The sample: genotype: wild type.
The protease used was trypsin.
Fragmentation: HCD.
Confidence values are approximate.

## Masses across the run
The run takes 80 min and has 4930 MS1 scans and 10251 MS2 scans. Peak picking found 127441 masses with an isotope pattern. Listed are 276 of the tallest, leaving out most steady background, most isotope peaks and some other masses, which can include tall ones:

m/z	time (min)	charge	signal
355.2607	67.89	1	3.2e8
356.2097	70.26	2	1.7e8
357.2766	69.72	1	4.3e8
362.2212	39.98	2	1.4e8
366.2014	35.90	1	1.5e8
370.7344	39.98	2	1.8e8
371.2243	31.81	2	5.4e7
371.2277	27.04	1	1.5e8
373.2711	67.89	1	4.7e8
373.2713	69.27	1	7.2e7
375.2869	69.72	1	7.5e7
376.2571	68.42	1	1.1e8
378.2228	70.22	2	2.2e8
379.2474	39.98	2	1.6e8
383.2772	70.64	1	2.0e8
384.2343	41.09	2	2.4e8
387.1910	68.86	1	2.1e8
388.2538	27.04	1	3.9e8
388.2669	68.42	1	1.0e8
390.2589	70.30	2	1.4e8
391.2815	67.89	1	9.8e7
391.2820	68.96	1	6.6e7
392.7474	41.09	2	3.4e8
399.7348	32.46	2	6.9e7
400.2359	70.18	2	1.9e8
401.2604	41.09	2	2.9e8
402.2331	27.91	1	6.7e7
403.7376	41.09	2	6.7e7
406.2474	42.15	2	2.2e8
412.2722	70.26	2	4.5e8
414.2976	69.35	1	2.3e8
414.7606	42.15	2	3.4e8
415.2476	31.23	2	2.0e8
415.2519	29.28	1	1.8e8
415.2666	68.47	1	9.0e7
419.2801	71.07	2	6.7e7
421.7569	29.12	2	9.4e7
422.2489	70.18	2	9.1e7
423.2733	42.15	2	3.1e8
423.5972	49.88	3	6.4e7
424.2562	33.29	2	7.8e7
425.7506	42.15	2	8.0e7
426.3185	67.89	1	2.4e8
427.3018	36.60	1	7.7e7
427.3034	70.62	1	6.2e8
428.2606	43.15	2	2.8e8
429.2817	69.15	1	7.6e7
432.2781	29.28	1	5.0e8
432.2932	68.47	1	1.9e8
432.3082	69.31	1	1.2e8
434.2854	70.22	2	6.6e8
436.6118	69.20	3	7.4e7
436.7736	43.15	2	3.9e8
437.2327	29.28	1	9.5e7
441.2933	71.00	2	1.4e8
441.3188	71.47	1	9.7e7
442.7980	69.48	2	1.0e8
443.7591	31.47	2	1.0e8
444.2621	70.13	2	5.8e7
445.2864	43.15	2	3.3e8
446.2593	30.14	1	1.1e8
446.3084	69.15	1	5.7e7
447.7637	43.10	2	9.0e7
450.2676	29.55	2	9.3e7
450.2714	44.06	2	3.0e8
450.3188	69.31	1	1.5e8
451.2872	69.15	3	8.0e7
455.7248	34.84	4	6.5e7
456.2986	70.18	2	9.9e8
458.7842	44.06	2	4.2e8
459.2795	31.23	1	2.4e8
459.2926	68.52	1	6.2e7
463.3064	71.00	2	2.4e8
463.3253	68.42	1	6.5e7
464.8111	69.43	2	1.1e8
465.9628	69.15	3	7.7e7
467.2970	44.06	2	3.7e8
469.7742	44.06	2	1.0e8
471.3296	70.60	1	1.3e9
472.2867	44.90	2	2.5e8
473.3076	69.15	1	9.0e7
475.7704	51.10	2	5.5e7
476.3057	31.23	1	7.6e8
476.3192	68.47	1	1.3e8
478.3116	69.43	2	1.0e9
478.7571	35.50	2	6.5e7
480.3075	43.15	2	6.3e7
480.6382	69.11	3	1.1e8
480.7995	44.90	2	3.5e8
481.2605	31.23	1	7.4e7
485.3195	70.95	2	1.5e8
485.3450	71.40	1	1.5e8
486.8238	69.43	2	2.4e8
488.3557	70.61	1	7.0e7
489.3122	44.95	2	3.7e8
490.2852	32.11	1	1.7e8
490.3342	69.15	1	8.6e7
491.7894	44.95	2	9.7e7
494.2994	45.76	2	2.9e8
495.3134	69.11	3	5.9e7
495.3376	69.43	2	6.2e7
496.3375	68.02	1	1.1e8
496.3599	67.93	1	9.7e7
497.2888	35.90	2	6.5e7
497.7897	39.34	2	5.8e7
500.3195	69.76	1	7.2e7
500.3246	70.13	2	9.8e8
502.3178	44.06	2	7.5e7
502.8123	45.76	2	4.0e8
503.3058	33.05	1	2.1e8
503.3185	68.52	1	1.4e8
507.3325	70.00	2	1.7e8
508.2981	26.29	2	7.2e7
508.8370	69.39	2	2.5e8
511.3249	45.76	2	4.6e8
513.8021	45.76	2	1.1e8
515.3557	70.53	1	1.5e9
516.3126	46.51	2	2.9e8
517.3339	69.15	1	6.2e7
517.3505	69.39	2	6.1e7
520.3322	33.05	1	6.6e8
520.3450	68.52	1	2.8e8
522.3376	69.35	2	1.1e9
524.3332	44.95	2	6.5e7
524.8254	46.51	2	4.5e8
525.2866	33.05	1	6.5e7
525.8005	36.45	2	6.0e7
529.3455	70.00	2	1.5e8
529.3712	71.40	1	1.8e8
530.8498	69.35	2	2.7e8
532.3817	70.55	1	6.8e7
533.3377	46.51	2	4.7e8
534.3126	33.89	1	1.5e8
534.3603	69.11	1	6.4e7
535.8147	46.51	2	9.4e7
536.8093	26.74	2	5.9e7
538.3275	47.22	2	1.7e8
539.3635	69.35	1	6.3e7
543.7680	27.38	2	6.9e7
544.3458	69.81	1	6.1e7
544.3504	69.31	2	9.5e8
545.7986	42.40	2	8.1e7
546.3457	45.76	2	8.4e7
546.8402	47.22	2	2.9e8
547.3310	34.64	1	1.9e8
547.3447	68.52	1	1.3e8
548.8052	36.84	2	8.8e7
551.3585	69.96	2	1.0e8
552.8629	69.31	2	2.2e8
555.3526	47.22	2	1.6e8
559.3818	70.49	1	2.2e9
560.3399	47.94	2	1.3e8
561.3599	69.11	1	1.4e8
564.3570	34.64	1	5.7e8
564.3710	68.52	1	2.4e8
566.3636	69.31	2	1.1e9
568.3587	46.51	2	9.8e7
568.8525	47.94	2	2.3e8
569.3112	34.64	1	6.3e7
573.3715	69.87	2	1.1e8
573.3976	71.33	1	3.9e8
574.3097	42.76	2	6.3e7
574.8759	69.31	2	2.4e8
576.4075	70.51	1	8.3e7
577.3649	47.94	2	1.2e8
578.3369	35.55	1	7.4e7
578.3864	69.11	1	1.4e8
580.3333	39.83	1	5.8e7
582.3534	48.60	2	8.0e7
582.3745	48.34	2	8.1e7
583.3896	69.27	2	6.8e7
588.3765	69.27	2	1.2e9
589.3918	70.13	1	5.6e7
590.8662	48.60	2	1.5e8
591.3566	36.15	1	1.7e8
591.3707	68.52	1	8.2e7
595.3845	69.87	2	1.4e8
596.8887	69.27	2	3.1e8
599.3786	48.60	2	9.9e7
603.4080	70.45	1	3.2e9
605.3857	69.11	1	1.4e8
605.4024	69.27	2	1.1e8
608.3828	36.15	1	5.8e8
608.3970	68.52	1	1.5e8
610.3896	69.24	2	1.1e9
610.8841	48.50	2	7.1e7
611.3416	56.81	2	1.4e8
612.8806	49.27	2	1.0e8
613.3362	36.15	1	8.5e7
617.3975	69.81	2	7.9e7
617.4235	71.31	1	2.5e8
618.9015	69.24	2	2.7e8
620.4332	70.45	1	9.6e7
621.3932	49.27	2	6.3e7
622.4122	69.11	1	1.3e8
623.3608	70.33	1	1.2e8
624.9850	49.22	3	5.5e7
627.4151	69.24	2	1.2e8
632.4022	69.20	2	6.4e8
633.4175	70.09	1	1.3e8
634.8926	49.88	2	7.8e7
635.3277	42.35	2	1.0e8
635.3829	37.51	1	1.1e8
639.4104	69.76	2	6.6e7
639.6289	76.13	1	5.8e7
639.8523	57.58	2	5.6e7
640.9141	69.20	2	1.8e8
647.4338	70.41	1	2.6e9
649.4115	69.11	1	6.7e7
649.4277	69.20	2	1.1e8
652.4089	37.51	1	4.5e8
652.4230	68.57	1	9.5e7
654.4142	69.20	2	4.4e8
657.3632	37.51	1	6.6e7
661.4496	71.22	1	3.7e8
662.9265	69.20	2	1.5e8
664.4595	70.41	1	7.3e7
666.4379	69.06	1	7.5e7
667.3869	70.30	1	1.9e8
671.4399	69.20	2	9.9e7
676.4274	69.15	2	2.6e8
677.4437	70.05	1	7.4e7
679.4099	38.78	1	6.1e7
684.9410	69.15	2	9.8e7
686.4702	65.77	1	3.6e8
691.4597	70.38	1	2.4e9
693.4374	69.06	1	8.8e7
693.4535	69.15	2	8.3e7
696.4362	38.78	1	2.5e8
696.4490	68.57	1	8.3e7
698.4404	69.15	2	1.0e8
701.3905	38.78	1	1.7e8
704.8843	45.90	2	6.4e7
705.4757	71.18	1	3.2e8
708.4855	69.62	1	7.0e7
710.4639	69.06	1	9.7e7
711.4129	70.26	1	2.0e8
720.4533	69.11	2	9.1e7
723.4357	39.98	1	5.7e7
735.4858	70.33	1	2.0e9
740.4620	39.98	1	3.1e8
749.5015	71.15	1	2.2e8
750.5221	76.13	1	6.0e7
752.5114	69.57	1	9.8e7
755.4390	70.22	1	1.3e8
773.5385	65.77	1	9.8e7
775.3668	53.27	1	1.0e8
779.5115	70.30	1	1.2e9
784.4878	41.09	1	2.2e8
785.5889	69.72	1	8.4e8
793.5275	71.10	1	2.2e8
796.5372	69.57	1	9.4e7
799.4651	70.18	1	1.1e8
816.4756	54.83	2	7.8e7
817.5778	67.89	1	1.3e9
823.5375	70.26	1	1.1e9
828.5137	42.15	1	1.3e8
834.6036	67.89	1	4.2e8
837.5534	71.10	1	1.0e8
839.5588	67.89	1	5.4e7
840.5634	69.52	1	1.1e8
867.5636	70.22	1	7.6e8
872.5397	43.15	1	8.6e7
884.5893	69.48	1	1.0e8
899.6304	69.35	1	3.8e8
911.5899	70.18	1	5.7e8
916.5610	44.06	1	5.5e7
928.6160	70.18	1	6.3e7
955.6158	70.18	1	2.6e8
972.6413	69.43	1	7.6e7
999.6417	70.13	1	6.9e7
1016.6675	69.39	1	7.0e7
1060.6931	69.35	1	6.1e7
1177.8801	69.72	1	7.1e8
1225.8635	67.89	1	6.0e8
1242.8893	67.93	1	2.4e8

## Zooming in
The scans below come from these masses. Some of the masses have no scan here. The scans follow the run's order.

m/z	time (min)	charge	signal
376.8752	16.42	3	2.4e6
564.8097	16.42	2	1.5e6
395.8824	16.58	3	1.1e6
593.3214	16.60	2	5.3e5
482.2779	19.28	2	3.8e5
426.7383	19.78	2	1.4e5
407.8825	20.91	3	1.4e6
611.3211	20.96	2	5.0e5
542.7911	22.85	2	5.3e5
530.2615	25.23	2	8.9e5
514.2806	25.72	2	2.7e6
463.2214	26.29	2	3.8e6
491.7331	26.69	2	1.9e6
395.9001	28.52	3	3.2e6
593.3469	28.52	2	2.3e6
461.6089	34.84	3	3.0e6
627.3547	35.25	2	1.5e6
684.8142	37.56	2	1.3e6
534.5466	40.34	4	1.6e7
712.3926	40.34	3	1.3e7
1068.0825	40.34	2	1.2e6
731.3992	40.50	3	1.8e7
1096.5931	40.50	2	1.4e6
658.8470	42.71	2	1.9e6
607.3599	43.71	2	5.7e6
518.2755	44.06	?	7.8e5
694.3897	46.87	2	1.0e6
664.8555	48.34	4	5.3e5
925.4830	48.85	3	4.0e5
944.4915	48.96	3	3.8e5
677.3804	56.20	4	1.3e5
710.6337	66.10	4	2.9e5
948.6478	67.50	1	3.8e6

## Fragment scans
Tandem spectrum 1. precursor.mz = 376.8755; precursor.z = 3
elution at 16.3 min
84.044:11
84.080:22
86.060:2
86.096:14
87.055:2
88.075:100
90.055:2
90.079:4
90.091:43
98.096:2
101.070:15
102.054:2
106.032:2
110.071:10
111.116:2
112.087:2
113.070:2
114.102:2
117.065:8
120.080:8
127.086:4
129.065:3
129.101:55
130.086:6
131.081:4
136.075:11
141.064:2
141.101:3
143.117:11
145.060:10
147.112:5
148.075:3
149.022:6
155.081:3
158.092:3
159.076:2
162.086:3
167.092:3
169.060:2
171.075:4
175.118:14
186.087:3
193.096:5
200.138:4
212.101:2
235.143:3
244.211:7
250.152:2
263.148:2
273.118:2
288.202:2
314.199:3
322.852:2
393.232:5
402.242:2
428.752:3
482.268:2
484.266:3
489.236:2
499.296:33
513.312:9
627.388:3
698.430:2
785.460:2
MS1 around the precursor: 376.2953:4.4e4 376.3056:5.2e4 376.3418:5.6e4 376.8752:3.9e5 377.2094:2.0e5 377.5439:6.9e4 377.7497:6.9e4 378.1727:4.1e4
Best candidate: SGQASAKPNLR
Est. probability: 99%
Fragment annotation: 84.04 imm Q-NH3 | 84.08 imm K-NH3 | 86.10 imm L/I | 87.06 imm N | 101.07 imm Q | 112.09 imm R-NH3 | 117.07 a2 | 145.06 b2 | 158.09 y1-NH3 | 175.12 y1 | 250.15 y4 2+ | 273.12 b3 | 288.20 y2 | 314.20 y5 2+ | 393.23 y7 2+ | 402.24 y3 | 428.75 y8 2+ | 482.27 y4-NH3 | 484.27 y9-NH3 2+ | 499.30 y4 | 627.39 y5 | 698.43 y6 | 785.46 y7

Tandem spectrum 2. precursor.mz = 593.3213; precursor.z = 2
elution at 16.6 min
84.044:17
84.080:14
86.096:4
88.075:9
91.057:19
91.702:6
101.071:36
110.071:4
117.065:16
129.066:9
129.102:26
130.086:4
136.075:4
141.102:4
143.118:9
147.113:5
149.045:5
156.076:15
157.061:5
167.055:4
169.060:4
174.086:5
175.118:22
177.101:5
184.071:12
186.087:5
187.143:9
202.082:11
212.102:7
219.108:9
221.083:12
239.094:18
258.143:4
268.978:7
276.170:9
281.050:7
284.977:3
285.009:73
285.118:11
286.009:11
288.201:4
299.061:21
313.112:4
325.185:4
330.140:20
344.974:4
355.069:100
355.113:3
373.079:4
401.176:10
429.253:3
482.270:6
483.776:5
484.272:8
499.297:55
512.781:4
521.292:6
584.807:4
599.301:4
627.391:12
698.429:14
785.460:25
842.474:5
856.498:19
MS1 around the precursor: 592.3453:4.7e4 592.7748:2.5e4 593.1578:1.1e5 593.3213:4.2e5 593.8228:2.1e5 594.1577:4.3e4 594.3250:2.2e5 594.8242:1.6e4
Compared with scan 1, this peptide measures about 57.02 Da heavier. Shared peaks include scan 1's y1, y2, y4, y5, y6 and y7. Shifted by that mass: that scan's b2 to 202.08, b3 to 330.14.
Best candidate: [Carbamidomethyl]-SGQASAKPNLR
Est. probability: 85%
Fragment annotation: 84.04 imm Q-NH3 | 84.08 imm K-NH3 | 86.10 imm L/I | 101.07 imm Q | 117.07 a1 | 174.09 a2 | 175.12 y1 | 184.07 b2-H2O | 202.08 b2 | 288.20 y2 | 313.11 b3-NH3 | 325.19 int PNL | 330.14 b3 | 401.18 b4 | 482.27 y4-NH3 | 483.78 y9-H2O 2+ | 484.27 y9-NH3 2+ | 499.30 y4 | 512.78 y10-NH3 2+ | 521.29 y10 2+ | 584.81 parent-NH3 2+ | 627.39 y5 | 698.43 y6 | 785.46 y7 | 856.50 y8

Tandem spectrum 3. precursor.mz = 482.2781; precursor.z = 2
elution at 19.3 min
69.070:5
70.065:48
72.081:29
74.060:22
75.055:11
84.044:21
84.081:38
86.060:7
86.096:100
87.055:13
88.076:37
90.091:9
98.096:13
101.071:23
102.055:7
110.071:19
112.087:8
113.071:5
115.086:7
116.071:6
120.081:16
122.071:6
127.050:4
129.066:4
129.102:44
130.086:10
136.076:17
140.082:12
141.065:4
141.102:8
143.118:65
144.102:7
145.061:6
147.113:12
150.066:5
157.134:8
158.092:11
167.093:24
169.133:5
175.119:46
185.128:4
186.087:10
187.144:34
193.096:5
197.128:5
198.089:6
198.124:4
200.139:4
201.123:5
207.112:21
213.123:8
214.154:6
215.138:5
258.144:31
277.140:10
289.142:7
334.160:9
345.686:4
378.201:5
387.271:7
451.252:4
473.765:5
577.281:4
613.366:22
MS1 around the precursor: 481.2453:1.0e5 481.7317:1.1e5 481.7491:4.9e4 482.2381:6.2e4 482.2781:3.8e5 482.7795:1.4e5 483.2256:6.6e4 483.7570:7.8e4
Best candidate: unidentified

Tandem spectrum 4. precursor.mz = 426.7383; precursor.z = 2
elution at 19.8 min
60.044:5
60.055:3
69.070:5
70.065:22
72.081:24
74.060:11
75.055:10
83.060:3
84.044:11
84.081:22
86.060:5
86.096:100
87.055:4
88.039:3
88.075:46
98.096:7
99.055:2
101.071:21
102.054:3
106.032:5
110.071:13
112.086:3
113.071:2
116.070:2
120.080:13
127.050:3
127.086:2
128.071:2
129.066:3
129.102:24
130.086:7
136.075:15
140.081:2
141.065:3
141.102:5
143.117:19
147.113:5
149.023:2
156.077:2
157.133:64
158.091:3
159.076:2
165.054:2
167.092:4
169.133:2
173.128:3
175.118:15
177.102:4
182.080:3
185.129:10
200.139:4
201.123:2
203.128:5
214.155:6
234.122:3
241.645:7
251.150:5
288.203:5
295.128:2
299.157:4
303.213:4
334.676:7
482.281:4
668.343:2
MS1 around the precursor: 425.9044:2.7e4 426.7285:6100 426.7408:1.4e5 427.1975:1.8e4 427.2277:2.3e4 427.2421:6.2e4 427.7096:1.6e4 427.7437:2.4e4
Best candidate: AIADH[Carbamidomethyl]IR
Est. probability: 65%
Fragment annotation: 86.10 imm L/I | 88.04 imm D | 110.07 imm H | 112.09 imm R-NH3 | 157.13 a2 | 158.09 y1-NH3 | 175.12 y1 | 185.13 b2 | 288.20 y2 | 299.16 y4 2+ | 334.68 y5 2+ | 482.28 y3 | 668.34 y5

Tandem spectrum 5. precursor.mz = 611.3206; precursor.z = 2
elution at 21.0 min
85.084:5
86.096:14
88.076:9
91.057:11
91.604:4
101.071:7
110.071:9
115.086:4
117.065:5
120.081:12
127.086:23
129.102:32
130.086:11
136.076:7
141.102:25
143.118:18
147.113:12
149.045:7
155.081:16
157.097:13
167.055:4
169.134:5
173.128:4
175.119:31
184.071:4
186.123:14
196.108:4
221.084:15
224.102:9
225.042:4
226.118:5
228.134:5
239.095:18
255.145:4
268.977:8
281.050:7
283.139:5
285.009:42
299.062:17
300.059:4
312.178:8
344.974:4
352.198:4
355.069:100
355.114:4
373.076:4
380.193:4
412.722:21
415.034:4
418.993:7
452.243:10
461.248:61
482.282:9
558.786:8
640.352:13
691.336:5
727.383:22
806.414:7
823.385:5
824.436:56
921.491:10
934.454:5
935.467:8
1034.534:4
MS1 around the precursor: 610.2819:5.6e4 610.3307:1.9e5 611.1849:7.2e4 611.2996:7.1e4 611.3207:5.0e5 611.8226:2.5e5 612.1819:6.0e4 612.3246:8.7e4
Best candidate: VGSGPPSGTGLHR
Est. probability: 99%
Fragment annotation: 86.10 imm L/I | 110.07 imm H | 129.10 a2 | 157.10 b2 | 175.12 y1 | 226.12 b3-H2O | 283.14 b4-H2O | 312.18 y2 | 380.19 b5-H2O | 412.72 y8 2+ | 452.24 y9-H2O 2+ | 461.25 y9 2+ | 482.28 y4 | 640.35 y6 | 727.38 y7 | 824.44 y8 | 921.49 y9

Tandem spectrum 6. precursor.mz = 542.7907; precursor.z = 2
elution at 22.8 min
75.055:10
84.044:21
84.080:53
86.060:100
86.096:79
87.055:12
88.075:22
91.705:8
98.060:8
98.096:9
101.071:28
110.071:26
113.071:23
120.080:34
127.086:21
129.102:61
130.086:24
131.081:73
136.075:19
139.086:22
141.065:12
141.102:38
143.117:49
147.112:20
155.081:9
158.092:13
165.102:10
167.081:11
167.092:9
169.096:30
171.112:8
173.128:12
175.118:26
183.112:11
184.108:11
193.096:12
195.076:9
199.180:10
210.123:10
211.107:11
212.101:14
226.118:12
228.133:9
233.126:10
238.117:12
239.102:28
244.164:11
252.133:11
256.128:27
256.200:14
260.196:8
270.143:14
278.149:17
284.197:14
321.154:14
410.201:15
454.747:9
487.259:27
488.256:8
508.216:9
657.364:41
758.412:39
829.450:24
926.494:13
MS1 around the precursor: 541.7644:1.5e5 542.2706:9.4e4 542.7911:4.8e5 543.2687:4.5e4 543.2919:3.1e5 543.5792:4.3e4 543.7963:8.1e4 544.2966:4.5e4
Best candidate: [Carbamidomethyl]-TPATLGPNTR
Est. probability: 85%
Fragment annotation: 86.10 imm L/I | 87.06 imm N | 131.08 a1 | 158.09 y1-NH3 | 175.12 y1 | 228.13 a2 | 238.12 b2-H2O | 252.13 int PAT-H2O | 256.13 b2 | 270.14 int PAT | 410.20 b4-H2O | 454.75 y9-H2O 2+ | 487.26 y4 | 657.36 y6 | 758.41 y7 | 829.45 y8 | 926.49 y9

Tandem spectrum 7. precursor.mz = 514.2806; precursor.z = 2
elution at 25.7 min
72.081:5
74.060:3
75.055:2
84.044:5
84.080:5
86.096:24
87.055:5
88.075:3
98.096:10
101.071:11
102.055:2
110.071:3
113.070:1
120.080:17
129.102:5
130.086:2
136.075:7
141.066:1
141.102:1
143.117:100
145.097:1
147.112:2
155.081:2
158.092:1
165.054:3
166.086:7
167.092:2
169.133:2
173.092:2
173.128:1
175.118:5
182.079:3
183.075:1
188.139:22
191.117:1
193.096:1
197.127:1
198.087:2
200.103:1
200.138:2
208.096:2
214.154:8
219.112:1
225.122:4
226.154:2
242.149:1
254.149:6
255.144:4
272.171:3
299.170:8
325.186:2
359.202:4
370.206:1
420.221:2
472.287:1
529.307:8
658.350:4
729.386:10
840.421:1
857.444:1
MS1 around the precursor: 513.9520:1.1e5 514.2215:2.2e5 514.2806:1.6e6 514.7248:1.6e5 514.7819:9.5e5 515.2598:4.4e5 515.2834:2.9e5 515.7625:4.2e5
Best candidate: [Carbamidomethyl]-LQAEGLSPR
Est. probability: 90%
Fragment annotation: 84.04 imm E-H2O | 86.10 imm L/I | 101.07 imm Q | 102.06 imm E | 143.12 a1 | 158.09 y1-NH3 | 175.12 y1 | 200.10 int QA | 255.14 y2-NH3 | 272.17 y2 | 299.17 b2 | 359.20 y3 | 370.21 b3 | 420.22 y8-H2O 2+ | 472.29 y4 | 529.31 y5 | 658.35 y6 | 729.39 y7 | 840.42 y8-NH3 | 857.44 y8

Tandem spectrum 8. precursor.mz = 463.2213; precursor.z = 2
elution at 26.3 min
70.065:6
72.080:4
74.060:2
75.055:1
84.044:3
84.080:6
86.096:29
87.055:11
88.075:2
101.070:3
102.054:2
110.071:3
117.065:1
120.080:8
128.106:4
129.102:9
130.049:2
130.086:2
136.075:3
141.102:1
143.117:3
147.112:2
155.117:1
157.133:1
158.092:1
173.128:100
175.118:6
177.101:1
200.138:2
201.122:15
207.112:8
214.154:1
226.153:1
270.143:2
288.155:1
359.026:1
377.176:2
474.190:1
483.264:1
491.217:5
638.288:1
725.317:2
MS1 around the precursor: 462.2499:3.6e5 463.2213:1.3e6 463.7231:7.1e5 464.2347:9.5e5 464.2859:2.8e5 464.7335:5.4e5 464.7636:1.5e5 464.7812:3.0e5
Best candidate: SLSFNSDR
Est. probability: 99%
Fragment annotation: 86.10 imm L/I | 87.06 imm N | 120.08 imm F | 158.09 y1-NH3 | 173.13 a2 | 175.12 y1 | 201.12 b2 | 270.14 b3-H2O | 288.16 b3 | 377.18 y3 | 474.19 y4-NH3 | 491.22 y4 | 638.29 y5 | 725.32 y6

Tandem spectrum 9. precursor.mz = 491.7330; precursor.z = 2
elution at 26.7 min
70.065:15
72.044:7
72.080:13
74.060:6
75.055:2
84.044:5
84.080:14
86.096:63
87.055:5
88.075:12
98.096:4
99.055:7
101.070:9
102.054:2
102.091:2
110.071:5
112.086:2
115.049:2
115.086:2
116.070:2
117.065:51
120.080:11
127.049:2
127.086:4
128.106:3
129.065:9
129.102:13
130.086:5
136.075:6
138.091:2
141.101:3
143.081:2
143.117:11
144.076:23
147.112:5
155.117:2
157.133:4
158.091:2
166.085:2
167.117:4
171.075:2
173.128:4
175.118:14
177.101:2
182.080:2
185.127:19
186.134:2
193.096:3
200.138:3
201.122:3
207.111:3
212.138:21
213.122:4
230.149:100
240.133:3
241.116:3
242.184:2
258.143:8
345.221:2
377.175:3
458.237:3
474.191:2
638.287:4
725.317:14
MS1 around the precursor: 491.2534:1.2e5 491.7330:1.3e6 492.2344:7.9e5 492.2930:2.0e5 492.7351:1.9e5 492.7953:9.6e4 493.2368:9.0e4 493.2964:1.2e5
Best candidate: [Carbamidomethyl]-SLSFNSDR
Est. probability: 45%
Fragment annotation: 86.10 imm L/I | 87.06 imm N | 112.09 imm R-NH3 | 117.07 a1 | 120.08 imm F | 158.09 y1-NH3 | 173.13 int LS-CO | 175.12 y1 | 201.12 int LS | 230.15 a2 | 240.13 b2-H2O | 258.14 b2 | 377.18 y3 | 474.19 y4-NH3 | 638.29 y5 | 725.32 y6

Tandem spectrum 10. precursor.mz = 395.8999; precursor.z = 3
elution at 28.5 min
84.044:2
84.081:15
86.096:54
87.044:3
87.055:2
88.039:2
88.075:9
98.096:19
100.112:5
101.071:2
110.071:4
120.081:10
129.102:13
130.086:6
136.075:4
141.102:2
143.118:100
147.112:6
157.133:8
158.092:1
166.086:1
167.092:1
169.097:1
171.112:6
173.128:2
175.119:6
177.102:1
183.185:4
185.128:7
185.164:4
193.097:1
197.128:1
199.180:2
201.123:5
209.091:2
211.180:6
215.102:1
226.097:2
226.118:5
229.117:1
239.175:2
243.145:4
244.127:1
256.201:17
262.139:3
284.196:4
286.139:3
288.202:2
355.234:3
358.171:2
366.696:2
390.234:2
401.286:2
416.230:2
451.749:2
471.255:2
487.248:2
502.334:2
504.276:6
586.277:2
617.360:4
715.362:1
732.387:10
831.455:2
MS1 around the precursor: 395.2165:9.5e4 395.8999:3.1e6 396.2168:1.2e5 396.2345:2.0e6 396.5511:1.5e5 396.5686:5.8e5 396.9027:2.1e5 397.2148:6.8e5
Best candidate: [Carbamidomethyl]-IIAVDINKDK
Est. probability: 90%
Fragment annotation: 84.08 imm K-NH3 | 86.10 imm L/I | 87.06 imm N | 88.04 imm D | 129.10 y1-H2O | 130.09 y1-NH3 | 143.12 a1 | 147.11 y1 | 157.13 int IA-CO | 171.11 b1 | 185.13 int IA | 201.12 int DI-CO | 215.10 int VD | 229.12 int DI | 243.15 int NK | 244.13 y2-H2O | 256.20 a2 | 262.14 y2 | 284.20 b2 | 286.14 int AVD | 355.23 b3 | 358.17 int NKD | 366.70 y6 2+ | 390.23 y3 | 416.23 y7 2+ | 451.75 y8 2+ | 471.26 int DINK | 487.25 y4-NH3 | 504.28 y4 | 617.36 y5 | 715.36 y6-NH3 | 732.39 y6 | 831.46 y7

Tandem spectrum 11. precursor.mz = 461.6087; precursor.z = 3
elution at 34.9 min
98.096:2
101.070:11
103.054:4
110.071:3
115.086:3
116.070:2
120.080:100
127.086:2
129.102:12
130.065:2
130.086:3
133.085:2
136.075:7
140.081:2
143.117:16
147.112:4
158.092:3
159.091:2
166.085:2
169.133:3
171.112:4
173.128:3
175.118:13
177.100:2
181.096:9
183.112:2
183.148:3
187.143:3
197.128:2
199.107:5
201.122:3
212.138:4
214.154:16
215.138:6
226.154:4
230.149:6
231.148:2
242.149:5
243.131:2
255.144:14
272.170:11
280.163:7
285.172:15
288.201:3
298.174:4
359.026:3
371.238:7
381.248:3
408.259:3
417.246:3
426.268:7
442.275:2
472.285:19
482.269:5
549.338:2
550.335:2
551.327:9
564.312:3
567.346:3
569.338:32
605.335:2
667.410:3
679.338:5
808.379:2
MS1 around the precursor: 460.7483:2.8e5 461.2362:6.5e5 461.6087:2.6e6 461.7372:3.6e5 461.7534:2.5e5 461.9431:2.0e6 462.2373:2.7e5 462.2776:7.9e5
Best candidate: [Carbamidomethyl]-ALKPTVFPTVPR
Est. probability: 75%
Fragment annotation: 101.07 a1 | 120.08 imm F | 158.09 y1-NH3 | 169.13 int VP-CO | 171.11 int PT-CO | 173.13 int TV-CO | 175.12 y1 | 181.10 int PT-H2O | 183.11 int TV-H2O | 197.13 int VP | 199.11 int PT | 201.12 int TV | 214.15 a2 | 226.15 int KP | 242.15 b2 | 255.14 y2-NH3 | 272.17 y2 | 280.16 int PTV-H2O | 285.17 y5 2+ | 298.17 int PTV | 371.24 y3 | 426.27 int KPTV | 472.29 y4 | 550.34 b5-H2O | 551.33 y5-H2O | 569.34 y5 | 667.41 b6

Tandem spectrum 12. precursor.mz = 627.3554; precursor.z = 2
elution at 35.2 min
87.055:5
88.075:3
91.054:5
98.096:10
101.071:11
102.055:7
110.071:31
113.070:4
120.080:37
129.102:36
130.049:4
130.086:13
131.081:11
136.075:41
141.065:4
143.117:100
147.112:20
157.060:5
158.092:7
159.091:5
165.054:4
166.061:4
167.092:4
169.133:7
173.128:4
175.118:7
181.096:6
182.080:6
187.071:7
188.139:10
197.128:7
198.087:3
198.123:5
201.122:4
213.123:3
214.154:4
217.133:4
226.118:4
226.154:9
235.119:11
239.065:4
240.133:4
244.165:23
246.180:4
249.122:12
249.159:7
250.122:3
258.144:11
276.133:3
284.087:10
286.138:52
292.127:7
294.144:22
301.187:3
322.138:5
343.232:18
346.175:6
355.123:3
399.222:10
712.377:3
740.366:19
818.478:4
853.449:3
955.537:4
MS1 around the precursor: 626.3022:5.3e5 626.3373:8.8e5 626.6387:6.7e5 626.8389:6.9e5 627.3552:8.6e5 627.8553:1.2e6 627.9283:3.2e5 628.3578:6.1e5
Best candidate: [Carbamidomethyl]-LQHGSILGFPK
Est. probability: 30%
Fragment annotation: 101.07 imm Q | 110.07 imm H | 120.08 imm F | 129.10 y1-H2O | 130.09 y1-NH3 | 143.12 a1 | 147.11 y1 | 226.15 y2-H2O | 240.13 int GSI-H2O | 244.17 y2 | 258.14 int GSI | 818.48 y8 | 955.54 y9

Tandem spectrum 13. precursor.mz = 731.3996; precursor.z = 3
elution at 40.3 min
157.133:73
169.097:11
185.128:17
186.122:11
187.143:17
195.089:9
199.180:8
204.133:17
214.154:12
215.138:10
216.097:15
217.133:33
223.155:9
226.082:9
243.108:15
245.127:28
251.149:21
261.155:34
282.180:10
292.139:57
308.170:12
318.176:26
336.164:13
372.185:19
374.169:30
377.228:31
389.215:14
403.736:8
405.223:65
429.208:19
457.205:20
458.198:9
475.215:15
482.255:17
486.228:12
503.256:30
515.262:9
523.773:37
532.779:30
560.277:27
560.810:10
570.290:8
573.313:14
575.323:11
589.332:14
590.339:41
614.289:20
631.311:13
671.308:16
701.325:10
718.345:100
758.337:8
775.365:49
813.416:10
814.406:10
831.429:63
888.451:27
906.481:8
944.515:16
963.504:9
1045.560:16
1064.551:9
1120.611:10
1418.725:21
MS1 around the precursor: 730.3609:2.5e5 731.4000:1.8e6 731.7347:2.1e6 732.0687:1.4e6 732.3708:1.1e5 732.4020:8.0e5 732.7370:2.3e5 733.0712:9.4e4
Best candidate: ALPGH[Carbamidomethyl]LKPFETLLSQNQGGK
Est. probability: 55%
Next best: ALPGHLK[Carbamidomethyl]PFETLLSQNQGGK - 10%
Fragment annotation, taking the likeliest candidate: 157.13 a2 | 185.13 b2 | 186.12 y2-H2O | 204.13 y2 | 243.11 int QGG | 261.16 y3 | 282.18 b3 | 372.19 y4-NH3 | 374.17 int PFE | 389.22 y4 | 458.20 int SQNQ | 475.22 int PFET | 486.23 y5-NH3 | 503.26 y5 | 590.34 int PGH[Carbamidomethyl]LK | 614.29 y6-NH3 | 631.31 y6 | 701.33 y7-NH3 | 718.35 y7 | 813.42 y8-H2O | 814.41 y8-NH3 | 831.43 y8 | 944.52 y9 | 1045.56 y10 | 1418.73 y13

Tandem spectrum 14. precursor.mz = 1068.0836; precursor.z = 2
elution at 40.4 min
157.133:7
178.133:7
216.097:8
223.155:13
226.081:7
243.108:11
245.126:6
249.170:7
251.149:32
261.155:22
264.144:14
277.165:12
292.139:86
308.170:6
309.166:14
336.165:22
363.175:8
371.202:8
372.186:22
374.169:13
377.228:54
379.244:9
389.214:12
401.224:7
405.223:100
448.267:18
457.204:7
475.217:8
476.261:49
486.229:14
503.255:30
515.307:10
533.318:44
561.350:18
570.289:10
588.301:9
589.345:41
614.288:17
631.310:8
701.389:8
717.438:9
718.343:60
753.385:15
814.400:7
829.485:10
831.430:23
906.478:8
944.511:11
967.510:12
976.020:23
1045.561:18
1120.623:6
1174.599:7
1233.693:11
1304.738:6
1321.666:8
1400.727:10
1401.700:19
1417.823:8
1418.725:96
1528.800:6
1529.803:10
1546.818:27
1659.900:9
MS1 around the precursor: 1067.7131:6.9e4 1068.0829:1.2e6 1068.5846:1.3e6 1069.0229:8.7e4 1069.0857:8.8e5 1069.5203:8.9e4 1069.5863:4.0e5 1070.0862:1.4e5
Best candidate: ALPGHLKPFETLLSQNQGGK
Est. probability: 99%
Fragment annotation: 157.13 a2 | 216.10 int SQ | 223.16 int HL-CO | 243.11 int QN | 245.13 int PF | 251.15 int HL | 261.16 y3 | 292.14 int PGH | 308.17 int GHL | 371.20 y4-H2O | 372.19 y4-NH3 | 374.17 int PFE | 379.24 int HLK | 389.21 y4 | 405.22 int LPGH | 448.27 a5 | 475.22 int PFET | 476.26 b5 | 486.23 y5-NH3 | 503.26 y5 | 533.32 int PGHLK | 561.35 a6 | 588.30 int PFETL | 589.35 b6 | 614.29 y6-NH3 | 631.31 y6 | 701.39 int PFETLL | 717.44 b7 | 718.34 y7 | 814.40 y8-NH3 | 831.43 y8 | 944.51 y9 | 967.51 y18-NH3 2+ | 976.02 y18 2+ | 1045.56 y10 | 1174.60 y11 | 1304.74 b12 | 1321.67 y12 | 1400.73 y13-H2O | 1401.70 y13-NH3 | 1417.82 b13 | 1418.73 y13 | 1528.80 y14-H2O | 1529.80 y14-NH3 | 1546.82 y14 | 1659.90 y15

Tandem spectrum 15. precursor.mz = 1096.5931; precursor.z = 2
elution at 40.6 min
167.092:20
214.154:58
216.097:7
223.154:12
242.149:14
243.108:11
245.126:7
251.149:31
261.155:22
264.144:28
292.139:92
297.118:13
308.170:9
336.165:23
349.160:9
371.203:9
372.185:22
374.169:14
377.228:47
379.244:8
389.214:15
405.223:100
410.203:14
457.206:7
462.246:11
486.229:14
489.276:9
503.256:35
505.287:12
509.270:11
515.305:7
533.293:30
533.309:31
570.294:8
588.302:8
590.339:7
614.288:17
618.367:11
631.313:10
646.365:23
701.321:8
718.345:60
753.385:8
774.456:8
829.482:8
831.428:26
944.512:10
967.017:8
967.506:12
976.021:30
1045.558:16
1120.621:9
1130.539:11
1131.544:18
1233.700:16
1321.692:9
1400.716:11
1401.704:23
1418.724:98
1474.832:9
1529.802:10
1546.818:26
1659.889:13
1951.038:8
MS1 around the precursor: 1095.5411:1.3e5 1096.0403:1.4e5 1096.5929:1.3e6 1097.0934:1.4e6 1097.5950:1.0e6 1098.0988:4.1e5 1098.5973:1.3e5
Relative to scan 14, the neutral mass is about 57.02 Da heavier. The peaks in common include that scan's y7, y8, y9, y10, y13, y14, y15 and y18 2+. Shifted by that mass: scan 14's b6 to 646.37, b7 to 774.46, b13 to 1474.83.
Best candidate: [Carbamidomethyl]-ALPGHLKPFETLLSQNQGGK
Est. probability: 70%
Fragment annotation: 214.15 a2 | 216.10 int SQ | 223.15 int HL-CO | 242.15 b2 | 243.11 int QN | 245.13 int PF | 251.15 int HL | 261.16 y3 | 292.14 int PGH | 308.17 int GHL | 371.20 y4-H2O | 372.19 y4-NH3 | 374.17 int PFE | 379.24 int HLK | 389.21 y4 | 405.22 int LPGH | 486.23 y5-NH3 | 503.26 y5 | 588.30 int PFETL | 614.29 y6-NH3 | 618.37 a6 | 631.31 y6 | 646.37 b6 | 701.32 y7-NH3 | 718.35 y7 | 774.46 b7 | 831.43 y8 | 944.51 y9 | 967.02 y18-H2O 2+ | 967.51 y18-NH3 2+ | 976.02 y18 2+ | 1045.56 y10 | 1400.72 y13-H2O | 1401.70 y13-NH3 | 1418.72 y13 | 1474.83 b13 | 1529.80 y14-NH3 | 1546.82 y14 | 1659.89 y15 | 1951.04 y18

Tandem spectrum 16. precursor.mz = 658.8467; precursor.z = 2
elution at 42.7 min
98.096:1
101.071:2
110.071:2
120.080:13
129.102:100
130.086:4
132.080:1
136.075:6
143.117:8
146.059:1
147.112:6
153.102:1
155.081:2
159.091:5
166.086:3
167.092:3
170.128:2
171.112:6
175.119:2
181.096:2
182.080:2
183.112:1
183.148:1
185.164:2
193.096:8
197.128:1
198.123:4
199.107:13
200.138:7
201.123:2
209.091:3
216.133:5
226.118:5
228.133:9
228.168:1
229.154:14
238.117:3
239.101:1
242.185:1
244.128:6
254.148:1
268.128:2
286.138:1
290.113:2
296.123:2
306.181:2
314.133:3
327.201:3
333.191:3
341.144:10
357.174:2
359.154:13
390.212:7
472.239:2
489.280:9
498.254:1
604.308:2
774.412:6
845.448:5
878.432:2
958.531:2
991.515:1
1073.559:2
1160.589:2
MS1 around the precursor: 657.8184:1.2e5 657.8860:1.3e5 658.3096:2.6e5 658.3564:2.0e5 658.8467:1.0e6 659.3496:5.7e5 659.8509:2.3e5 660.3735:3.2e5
Best candidate: [Carbamidomethyl]-VSDLAGLDVGWK
Est. probability: 90%
Fragment annotation: 129.10 a1 | 130.09 y1-NH3 | 143.12 int GL-CO | 147.11 y1 | 159.09 imm W | 171.11 int GL | 216.13 a2 | 226.12 b2-H2O | 244.13 b2 | 286.14 int GLD | 333.19 y2 | 341.14 b3-H2O | 357.17 int DLAG | 359.15 b3 | 390.21 y3 | 472.24 b4 | 489.28 y4 | 604.31 y5 | 774.41 y7 | 845.45 y8 | 958.53 y9 | 1073.56 y10 | 1160.59 y11

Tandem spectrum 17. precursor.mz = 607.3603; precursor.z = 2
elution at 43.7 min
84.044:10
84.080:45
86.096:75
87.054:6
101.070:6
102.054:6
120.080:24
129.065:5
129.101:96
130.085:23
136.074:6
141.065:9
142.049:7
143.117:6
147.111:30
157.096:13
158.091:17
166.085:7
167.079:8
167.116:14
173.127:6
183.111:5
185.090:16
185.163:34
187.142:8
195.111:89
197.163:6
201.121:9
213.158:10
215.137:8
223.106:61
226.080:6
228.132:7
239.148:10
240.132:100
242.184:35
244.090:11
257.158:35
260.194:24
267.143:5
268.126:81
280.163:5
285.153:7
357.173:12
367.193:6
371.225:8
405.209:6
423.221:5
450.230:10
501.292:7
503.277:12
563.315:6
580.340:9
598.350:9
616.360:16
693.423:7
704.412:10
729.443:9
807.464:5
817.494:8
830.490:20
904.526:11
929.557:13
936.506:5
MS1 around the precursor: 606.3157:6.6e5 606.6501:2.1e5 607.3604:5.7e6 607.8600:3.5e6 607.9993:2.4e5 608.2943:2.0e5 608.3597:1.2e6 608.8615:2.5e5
Best candidate: none found

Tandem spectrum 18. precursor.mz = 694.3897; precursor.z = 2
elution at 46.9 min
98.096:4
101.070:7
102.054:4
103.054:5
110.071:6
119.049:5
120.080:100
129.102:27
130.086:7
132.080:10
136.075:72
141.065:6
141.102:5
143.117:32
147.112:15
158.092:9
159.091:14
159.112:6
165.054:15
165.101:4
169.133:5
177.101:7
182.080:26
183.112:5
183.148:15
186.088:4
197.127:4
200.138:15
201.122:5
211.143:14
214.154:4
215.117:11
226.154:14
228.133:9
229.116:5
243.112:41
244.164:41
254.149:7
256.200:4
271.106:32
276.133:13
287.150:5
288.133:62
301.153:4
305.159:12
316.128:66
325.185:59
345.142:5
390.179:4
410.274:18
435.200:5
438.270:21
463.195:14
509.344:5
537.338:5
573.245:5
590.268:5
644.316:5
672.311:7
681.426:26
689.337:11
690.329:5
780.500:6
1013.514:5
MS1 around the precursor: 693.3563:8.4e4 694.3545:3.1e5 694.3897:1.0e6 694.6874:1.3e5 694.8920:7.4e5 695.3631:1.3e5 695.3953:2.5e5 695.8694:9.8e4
Best candidate: no reliable match

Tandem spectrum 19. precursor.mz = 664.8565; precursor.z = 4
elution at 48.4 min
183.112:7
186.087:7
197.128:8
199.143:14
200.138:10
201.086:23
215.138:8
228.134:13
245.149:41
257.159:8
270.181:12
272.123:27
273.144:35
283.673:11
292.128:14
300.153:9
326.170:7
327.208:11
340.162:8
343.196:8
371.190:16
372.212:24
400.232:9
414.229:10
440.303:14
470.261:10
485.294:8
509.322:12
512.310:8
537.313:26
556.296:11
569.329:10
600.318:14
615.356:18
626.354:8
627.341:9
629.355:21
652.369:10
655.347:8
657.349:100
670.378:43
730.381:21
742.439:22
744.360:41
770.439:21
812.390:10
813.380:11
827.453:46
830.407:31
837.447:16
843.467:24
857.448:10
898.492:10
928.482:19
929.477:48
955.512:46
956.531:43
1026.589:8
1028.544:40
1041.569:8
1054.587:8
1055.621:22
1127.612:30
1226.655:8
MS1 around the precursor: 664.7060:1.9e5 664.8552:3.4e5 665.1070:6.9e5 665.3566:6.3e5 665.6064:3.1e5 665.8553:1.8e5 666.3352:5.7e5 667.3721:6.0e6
Best candidate: no reliable match

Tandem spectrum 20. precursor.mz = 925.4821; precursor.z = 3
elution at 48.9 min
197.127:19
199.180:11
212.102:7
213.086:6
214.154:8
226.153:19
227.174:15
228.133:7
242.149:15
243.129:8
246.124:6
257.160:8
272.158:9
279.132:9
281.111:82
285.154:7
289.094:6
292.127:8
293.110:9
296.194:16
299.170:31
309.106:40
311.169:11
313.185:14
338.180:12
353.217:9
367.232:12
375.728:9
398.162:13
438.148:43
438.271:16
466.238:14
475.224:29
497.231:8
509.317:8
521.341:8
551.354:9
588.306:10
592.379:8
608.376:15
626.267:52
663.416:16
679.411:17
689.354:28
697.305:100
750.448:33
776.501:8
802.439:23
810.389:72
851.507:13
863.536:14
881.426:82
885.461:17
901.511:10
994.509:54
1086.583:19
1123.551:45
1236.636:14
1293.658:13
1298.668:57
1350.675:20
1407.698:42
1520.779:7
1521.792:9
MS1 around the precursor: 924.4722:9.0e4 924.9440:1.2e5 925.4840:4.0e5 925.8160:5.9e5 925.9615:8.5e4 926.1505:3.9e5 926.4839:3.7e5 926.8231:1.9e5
Best candidate: SPKPVVAAISGSC[Carbamidomethyl]LGGGLELAIAC[Carbamidomethyl]QYR
Est. probability: 99%
Fragment annotation: 197.13 int PV | 226.15 int PK | 228.13 int LGG | 242.15 int VAA | 272.16 int AIS | 285.15 int LGGG | 289.09 int C[Carbamidomethyl]Q | 292.13 int QY | 296.19 int PVV | 313.19 b3 | 338.18 y2 | 367.23 int PVVA | 375.73 b8 2+ | 438.27 int PVVAA | 466.24 y3 | 521.34 int PKPVV | 551.35 int PVVAAI | 592.38 int PKPVVA | 608.38 b6 | 626.27 y4 | 679.41 b7 | 697.31 y5 | 750.45 b8 | 810.39 y6 | 863.54 b9 | 881.43 y7 | 994.51 y8 | 1123.55 y9 | 1236.64 y10 | 1293.66 y11 | 1350.68 y12 | 1407.70 y13 | 1520.78 y14 | 1521.79 y14 M+1

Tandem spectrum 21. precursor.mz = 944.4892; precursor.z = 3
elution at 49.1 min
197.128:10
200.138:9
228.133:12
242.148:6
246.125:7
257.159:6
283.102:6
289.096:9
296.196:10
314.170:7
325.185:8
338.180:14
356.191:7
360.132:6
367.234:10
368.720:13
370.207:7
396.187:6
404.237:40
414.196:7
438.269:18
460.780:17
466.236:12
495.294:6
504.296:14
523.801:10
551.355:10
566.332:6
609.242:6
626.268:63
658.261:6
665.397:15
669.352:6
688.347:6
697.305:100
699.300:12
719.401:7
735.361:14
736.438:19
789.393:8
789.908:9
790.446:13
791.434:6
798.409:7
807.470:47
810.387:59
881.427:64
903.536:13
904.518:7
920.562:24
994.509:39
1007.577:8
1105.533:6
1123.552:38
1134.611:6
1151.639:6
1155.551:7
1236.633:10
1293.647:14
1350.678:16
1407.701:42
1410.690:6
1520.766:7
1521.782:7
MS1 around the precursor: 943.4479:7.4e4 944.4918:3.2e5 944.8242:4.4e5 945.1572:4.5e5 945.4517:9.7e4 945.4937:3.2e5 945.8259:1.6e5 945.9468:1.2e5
Compared with scan 20, the neutral mass is about 57.02 Da heavier. The peaks in common include scan 20's y7, y8, y9, y10, y11, y12, y13 and y14. Moved by the same mass, divided by the ion's charge: scan 20's b3 to 370.21, b6 to 665.40, b7 to 736.44, b8 to 807.47, b8 2+ to 404.24.
Best candidate: [Carbamidomethyl]-SPKPVVAAISGSC[Carbamidomethyl]LGGGLELAIAC[Carbamidomethyl]QYR
Est. probability: 75%
Fragment annotation: 197.13 int PV | 228.13 int LGG | 242.15 int VAA | 289.10 int C[Carbamidomethyl]Q | 296.20 int PVV | 314.17 int ELA | 338.18 y2 | 360.13 int AC[Carbamidomethyl]Q | 367.23 int PVVA | 368.72 b7 2+ | 370.21 b3 | 404.24 b8 2+ | 438.27 int PVVAA | 460.78 b9 2+ | 466.24 y3 | 495.29 b10-H2O 2+ | 504.30 b10 2+ | 523.80 b11-H2O 2+ | 551.36 int PVVAAI | 566.33 b5 | 609.24 y4-NH3 | 626.27 y4 | 665.40 b6 | 697.31 y5 | 719.40 b7-NH3 | 736.44 b7 | 790.45 b8-NH3 | 798.41 b17 2+ | 807.47 b8 | 810.39 y6 | 881.43 y7 | 903.54 b9-NH3 | 920.56 b9 | 994.51 y8 | 1007.58 b10 | 1105.53 y9-H2O | 1123.55 y9 | 1134.61 b12-NH3 | 1151.64 b12 | 1236.63 y10 | 1293.65 y11 | 1350.68 y12 | 1407.70 y13 | 1520.77 y14 | 1521.78 b16-NH3

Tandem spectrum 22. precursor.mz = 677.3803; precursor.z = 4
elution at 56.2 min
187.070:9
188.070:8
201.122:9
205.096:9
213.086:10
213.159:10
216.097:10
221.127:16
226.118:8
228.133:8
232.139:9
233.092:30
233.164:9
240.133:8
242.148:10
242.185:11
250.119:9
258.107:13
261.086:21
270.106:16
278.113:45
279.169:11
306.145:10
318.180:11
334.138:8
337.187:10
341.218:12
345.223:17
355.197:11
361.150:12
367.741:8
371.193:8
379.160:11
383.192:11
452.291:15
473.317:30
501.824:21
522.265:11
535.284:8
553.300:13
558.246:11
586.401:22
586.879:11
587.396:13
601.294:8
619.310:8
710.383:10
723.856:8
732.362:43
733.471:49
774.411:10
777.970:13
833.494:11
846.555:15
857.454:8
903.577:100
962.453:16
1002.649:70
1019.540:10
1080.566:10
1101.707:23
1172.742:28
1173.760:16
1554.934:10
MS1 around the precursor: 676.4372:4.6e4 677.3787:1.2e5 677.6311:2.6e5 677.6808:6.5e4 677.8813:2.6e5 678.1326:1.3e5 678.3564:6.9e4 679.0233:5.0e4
Best candidate: YNTFGEALKQPDGIAVVGIFLKIGR
Est. probability: 99%
Fragment annotation: 187.07 int GE | 205.10 int FG | 213.09 int PD | 216.10 int NT | 226.12 int QP | 232.14 y2 | 242.15 int GIA | 242.19 int LK | 250.12 a2 | 258.11 int GEA | 261.09 b2-NH3 | 270.11 int PDG | 278.11 b2 | 306.15 int TFG | 318.18 int GIF | 334.14 int FGE | 341.22 int GIAV | 345.22 y3 | 361.15 b3-H2O | 371.19 int GEAL | 379.16 b3 | 383.19 int PDGI | 452.29 y8 2+ | 473.32 y4 | 501.82 y9 2+ | 553.30 int PDGIAV | 586.40 y5 | 586.88 y11 2+ | 733.47 y6 | 777.97 y15 2+ | 833.49 y16-NH3 2+ | 846.56 y7 | 903.58 y8 | 1002.65 y9 | 1101.71 y10 | 1172.74 y11 | 1554.93 y15

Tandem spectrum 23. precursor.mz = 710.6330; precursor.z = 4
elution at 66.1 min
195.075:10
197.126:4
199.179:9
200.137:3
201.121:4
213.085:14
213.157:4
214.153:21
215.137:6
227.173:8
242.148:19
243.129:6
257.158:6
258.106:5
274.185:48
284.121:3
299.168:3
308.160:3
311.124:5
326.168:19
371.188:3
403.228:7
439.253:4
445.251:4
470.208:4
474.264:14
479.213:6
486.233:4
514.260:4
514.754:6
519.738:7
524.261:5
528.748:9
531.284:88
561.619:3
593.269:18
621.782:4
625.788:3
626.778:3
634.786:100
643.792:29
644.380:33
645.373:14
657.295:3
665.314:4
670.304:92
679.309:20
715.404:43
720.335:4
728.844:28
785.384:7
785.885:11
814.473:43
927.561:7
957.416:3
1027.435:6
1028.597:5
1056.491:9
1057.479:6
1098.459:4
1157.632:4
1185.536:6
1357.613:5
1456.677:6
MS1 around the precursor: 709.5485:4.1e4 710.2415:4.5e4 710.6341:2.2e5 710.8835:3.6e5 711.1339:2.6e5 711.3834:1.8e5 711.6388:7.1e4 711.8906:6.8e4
Best candidate: [Carbamidomethyl]-IAGC[Carbamidomethyl]LHM[Oxidation]TVETAVLIETLVALGAEVR
Est. probability: 55%
Next best: IAGC[Carbamidomethyl]LH[Carbamidomethyl]M[Oxidation]TVETAVLIETLVALGAEVR - 5%
Fragment annotation, taking the likeliest candidate: 197.13 int TL-H2O | 199.18 int LI-CO | 201.12 int TV | 213.16 int VL | 214.15 a2 | 215.14 int TL | 227.17 int LI | 242.15 b2 | 257.16 y2-NH3 | 258.11 int GAE | 274.19 y2 | 299.17 b3 | 371.19 int LGAE | 403.23 y3 | 470.21 b8-H2O 2+ | 474.26 y4 | 479.21 b8 2+ | 514.26 y5-NH3 | 519.74 b9-H2O 2+ | 528.75 b9 2+ | 531.28 y5 | 593.27 b10 2+ | 634.79 b11-H2O 2+ | 643.79 b11 2+ | 670.30 b12-H2O 2+ | 679.31 b12 2+ | 715.40 y7 | 728.84 b13 2+ | 785.38 b14 2+ | 785.89 b14 2+ M+1 | 814.47 y8 | 927.56 y9 | 957.42 b8 | 1028.60 y10 | 1056.49 b9 | 1157.63 y11 | 1185.54 b10 | 1357.61 b12 | 1456.68 b13

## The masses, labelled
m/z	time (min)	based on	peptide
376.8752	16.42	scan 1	SGQASAKPNLR
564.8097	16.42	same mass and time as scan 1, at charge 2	SGQASAKPNLR
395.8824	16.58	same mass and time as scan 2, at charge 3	[Carbamidomethyl]-SGQASAKPNLR
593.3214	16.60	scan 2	[Carbamidomethyl]-SGQASAKPNLR
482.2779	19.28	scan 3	unknown
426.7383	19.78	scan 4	AIADH[Carbamidomethyl]IR (uncertain)
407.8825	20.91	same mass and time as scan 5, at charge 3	VGSGPPSGTGLHR
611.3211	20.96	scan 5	VGSGPPSGTGLHR
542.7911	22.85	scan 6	[Carbamidomethyl]-TPATLGPNTR
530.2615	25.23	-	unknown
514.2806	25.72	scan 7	[Carbamidomethyl]-LQAEGLSPR
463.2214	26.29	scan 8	SLSFNSDR
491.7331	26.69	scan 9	[Carbamidomethyl]-SLSFNSDR (only a guess)
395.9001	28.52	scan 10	[Carbamidomethyl]-IIAVDINKDK
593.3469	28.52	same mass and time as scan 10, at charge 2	[Carbamidomethyl]-IIAVDINKDK
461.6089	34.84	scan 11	[Carbamidomethyl]-ALKPTVFPTVPR (uncertain)
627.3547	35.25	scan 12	[Carbamidomethyl]-LQHGSILGFPK (only a guess)
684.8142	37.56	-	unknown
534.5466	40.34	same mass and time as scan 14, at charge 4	ALPGHLKPFETLLSQNQGGK
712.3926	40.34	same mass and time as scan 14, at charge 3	ALPGHLKPFETLLSQNQGGK
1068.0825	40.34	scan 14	ALPGHLKPFETLLSQNQGGK
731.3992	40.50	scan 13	ALPGH[Carbamidomethyl]LKPFETLLSQNQGGK (uncertain)
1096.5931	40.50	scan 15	[Carbamidomethyl]-ALPGHLKPFETLLSQNQGGK (uncertain)
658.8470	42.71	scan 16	[Carbamidomethyl]-VSDLAGLDVGWK
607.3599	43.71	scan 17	unknown
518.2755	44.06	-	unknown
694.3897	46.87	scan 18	unknown
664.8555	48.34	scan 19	unknown
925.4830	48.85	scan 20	SPKPVVAAISGSC[Carbamidomethyl]LGGGLELAIAC[Carbamidomethyl]QYR
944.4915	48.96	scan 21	[Carbamidomethyl]-SPKPVVAAISGSC[Carbamidomethyl]LGGGLELAIAC[Carbamidomethyl]QYR (uncertain)
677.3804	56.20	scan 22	YNTFGEALKQPDGIAVVGIFLKIGR
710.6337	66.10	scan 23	[Carbamidomethyl]-IAGC[Carbamidomethyl]LHM[Oxidation]TVETAVLIETLVALGAEVR (uncertain)
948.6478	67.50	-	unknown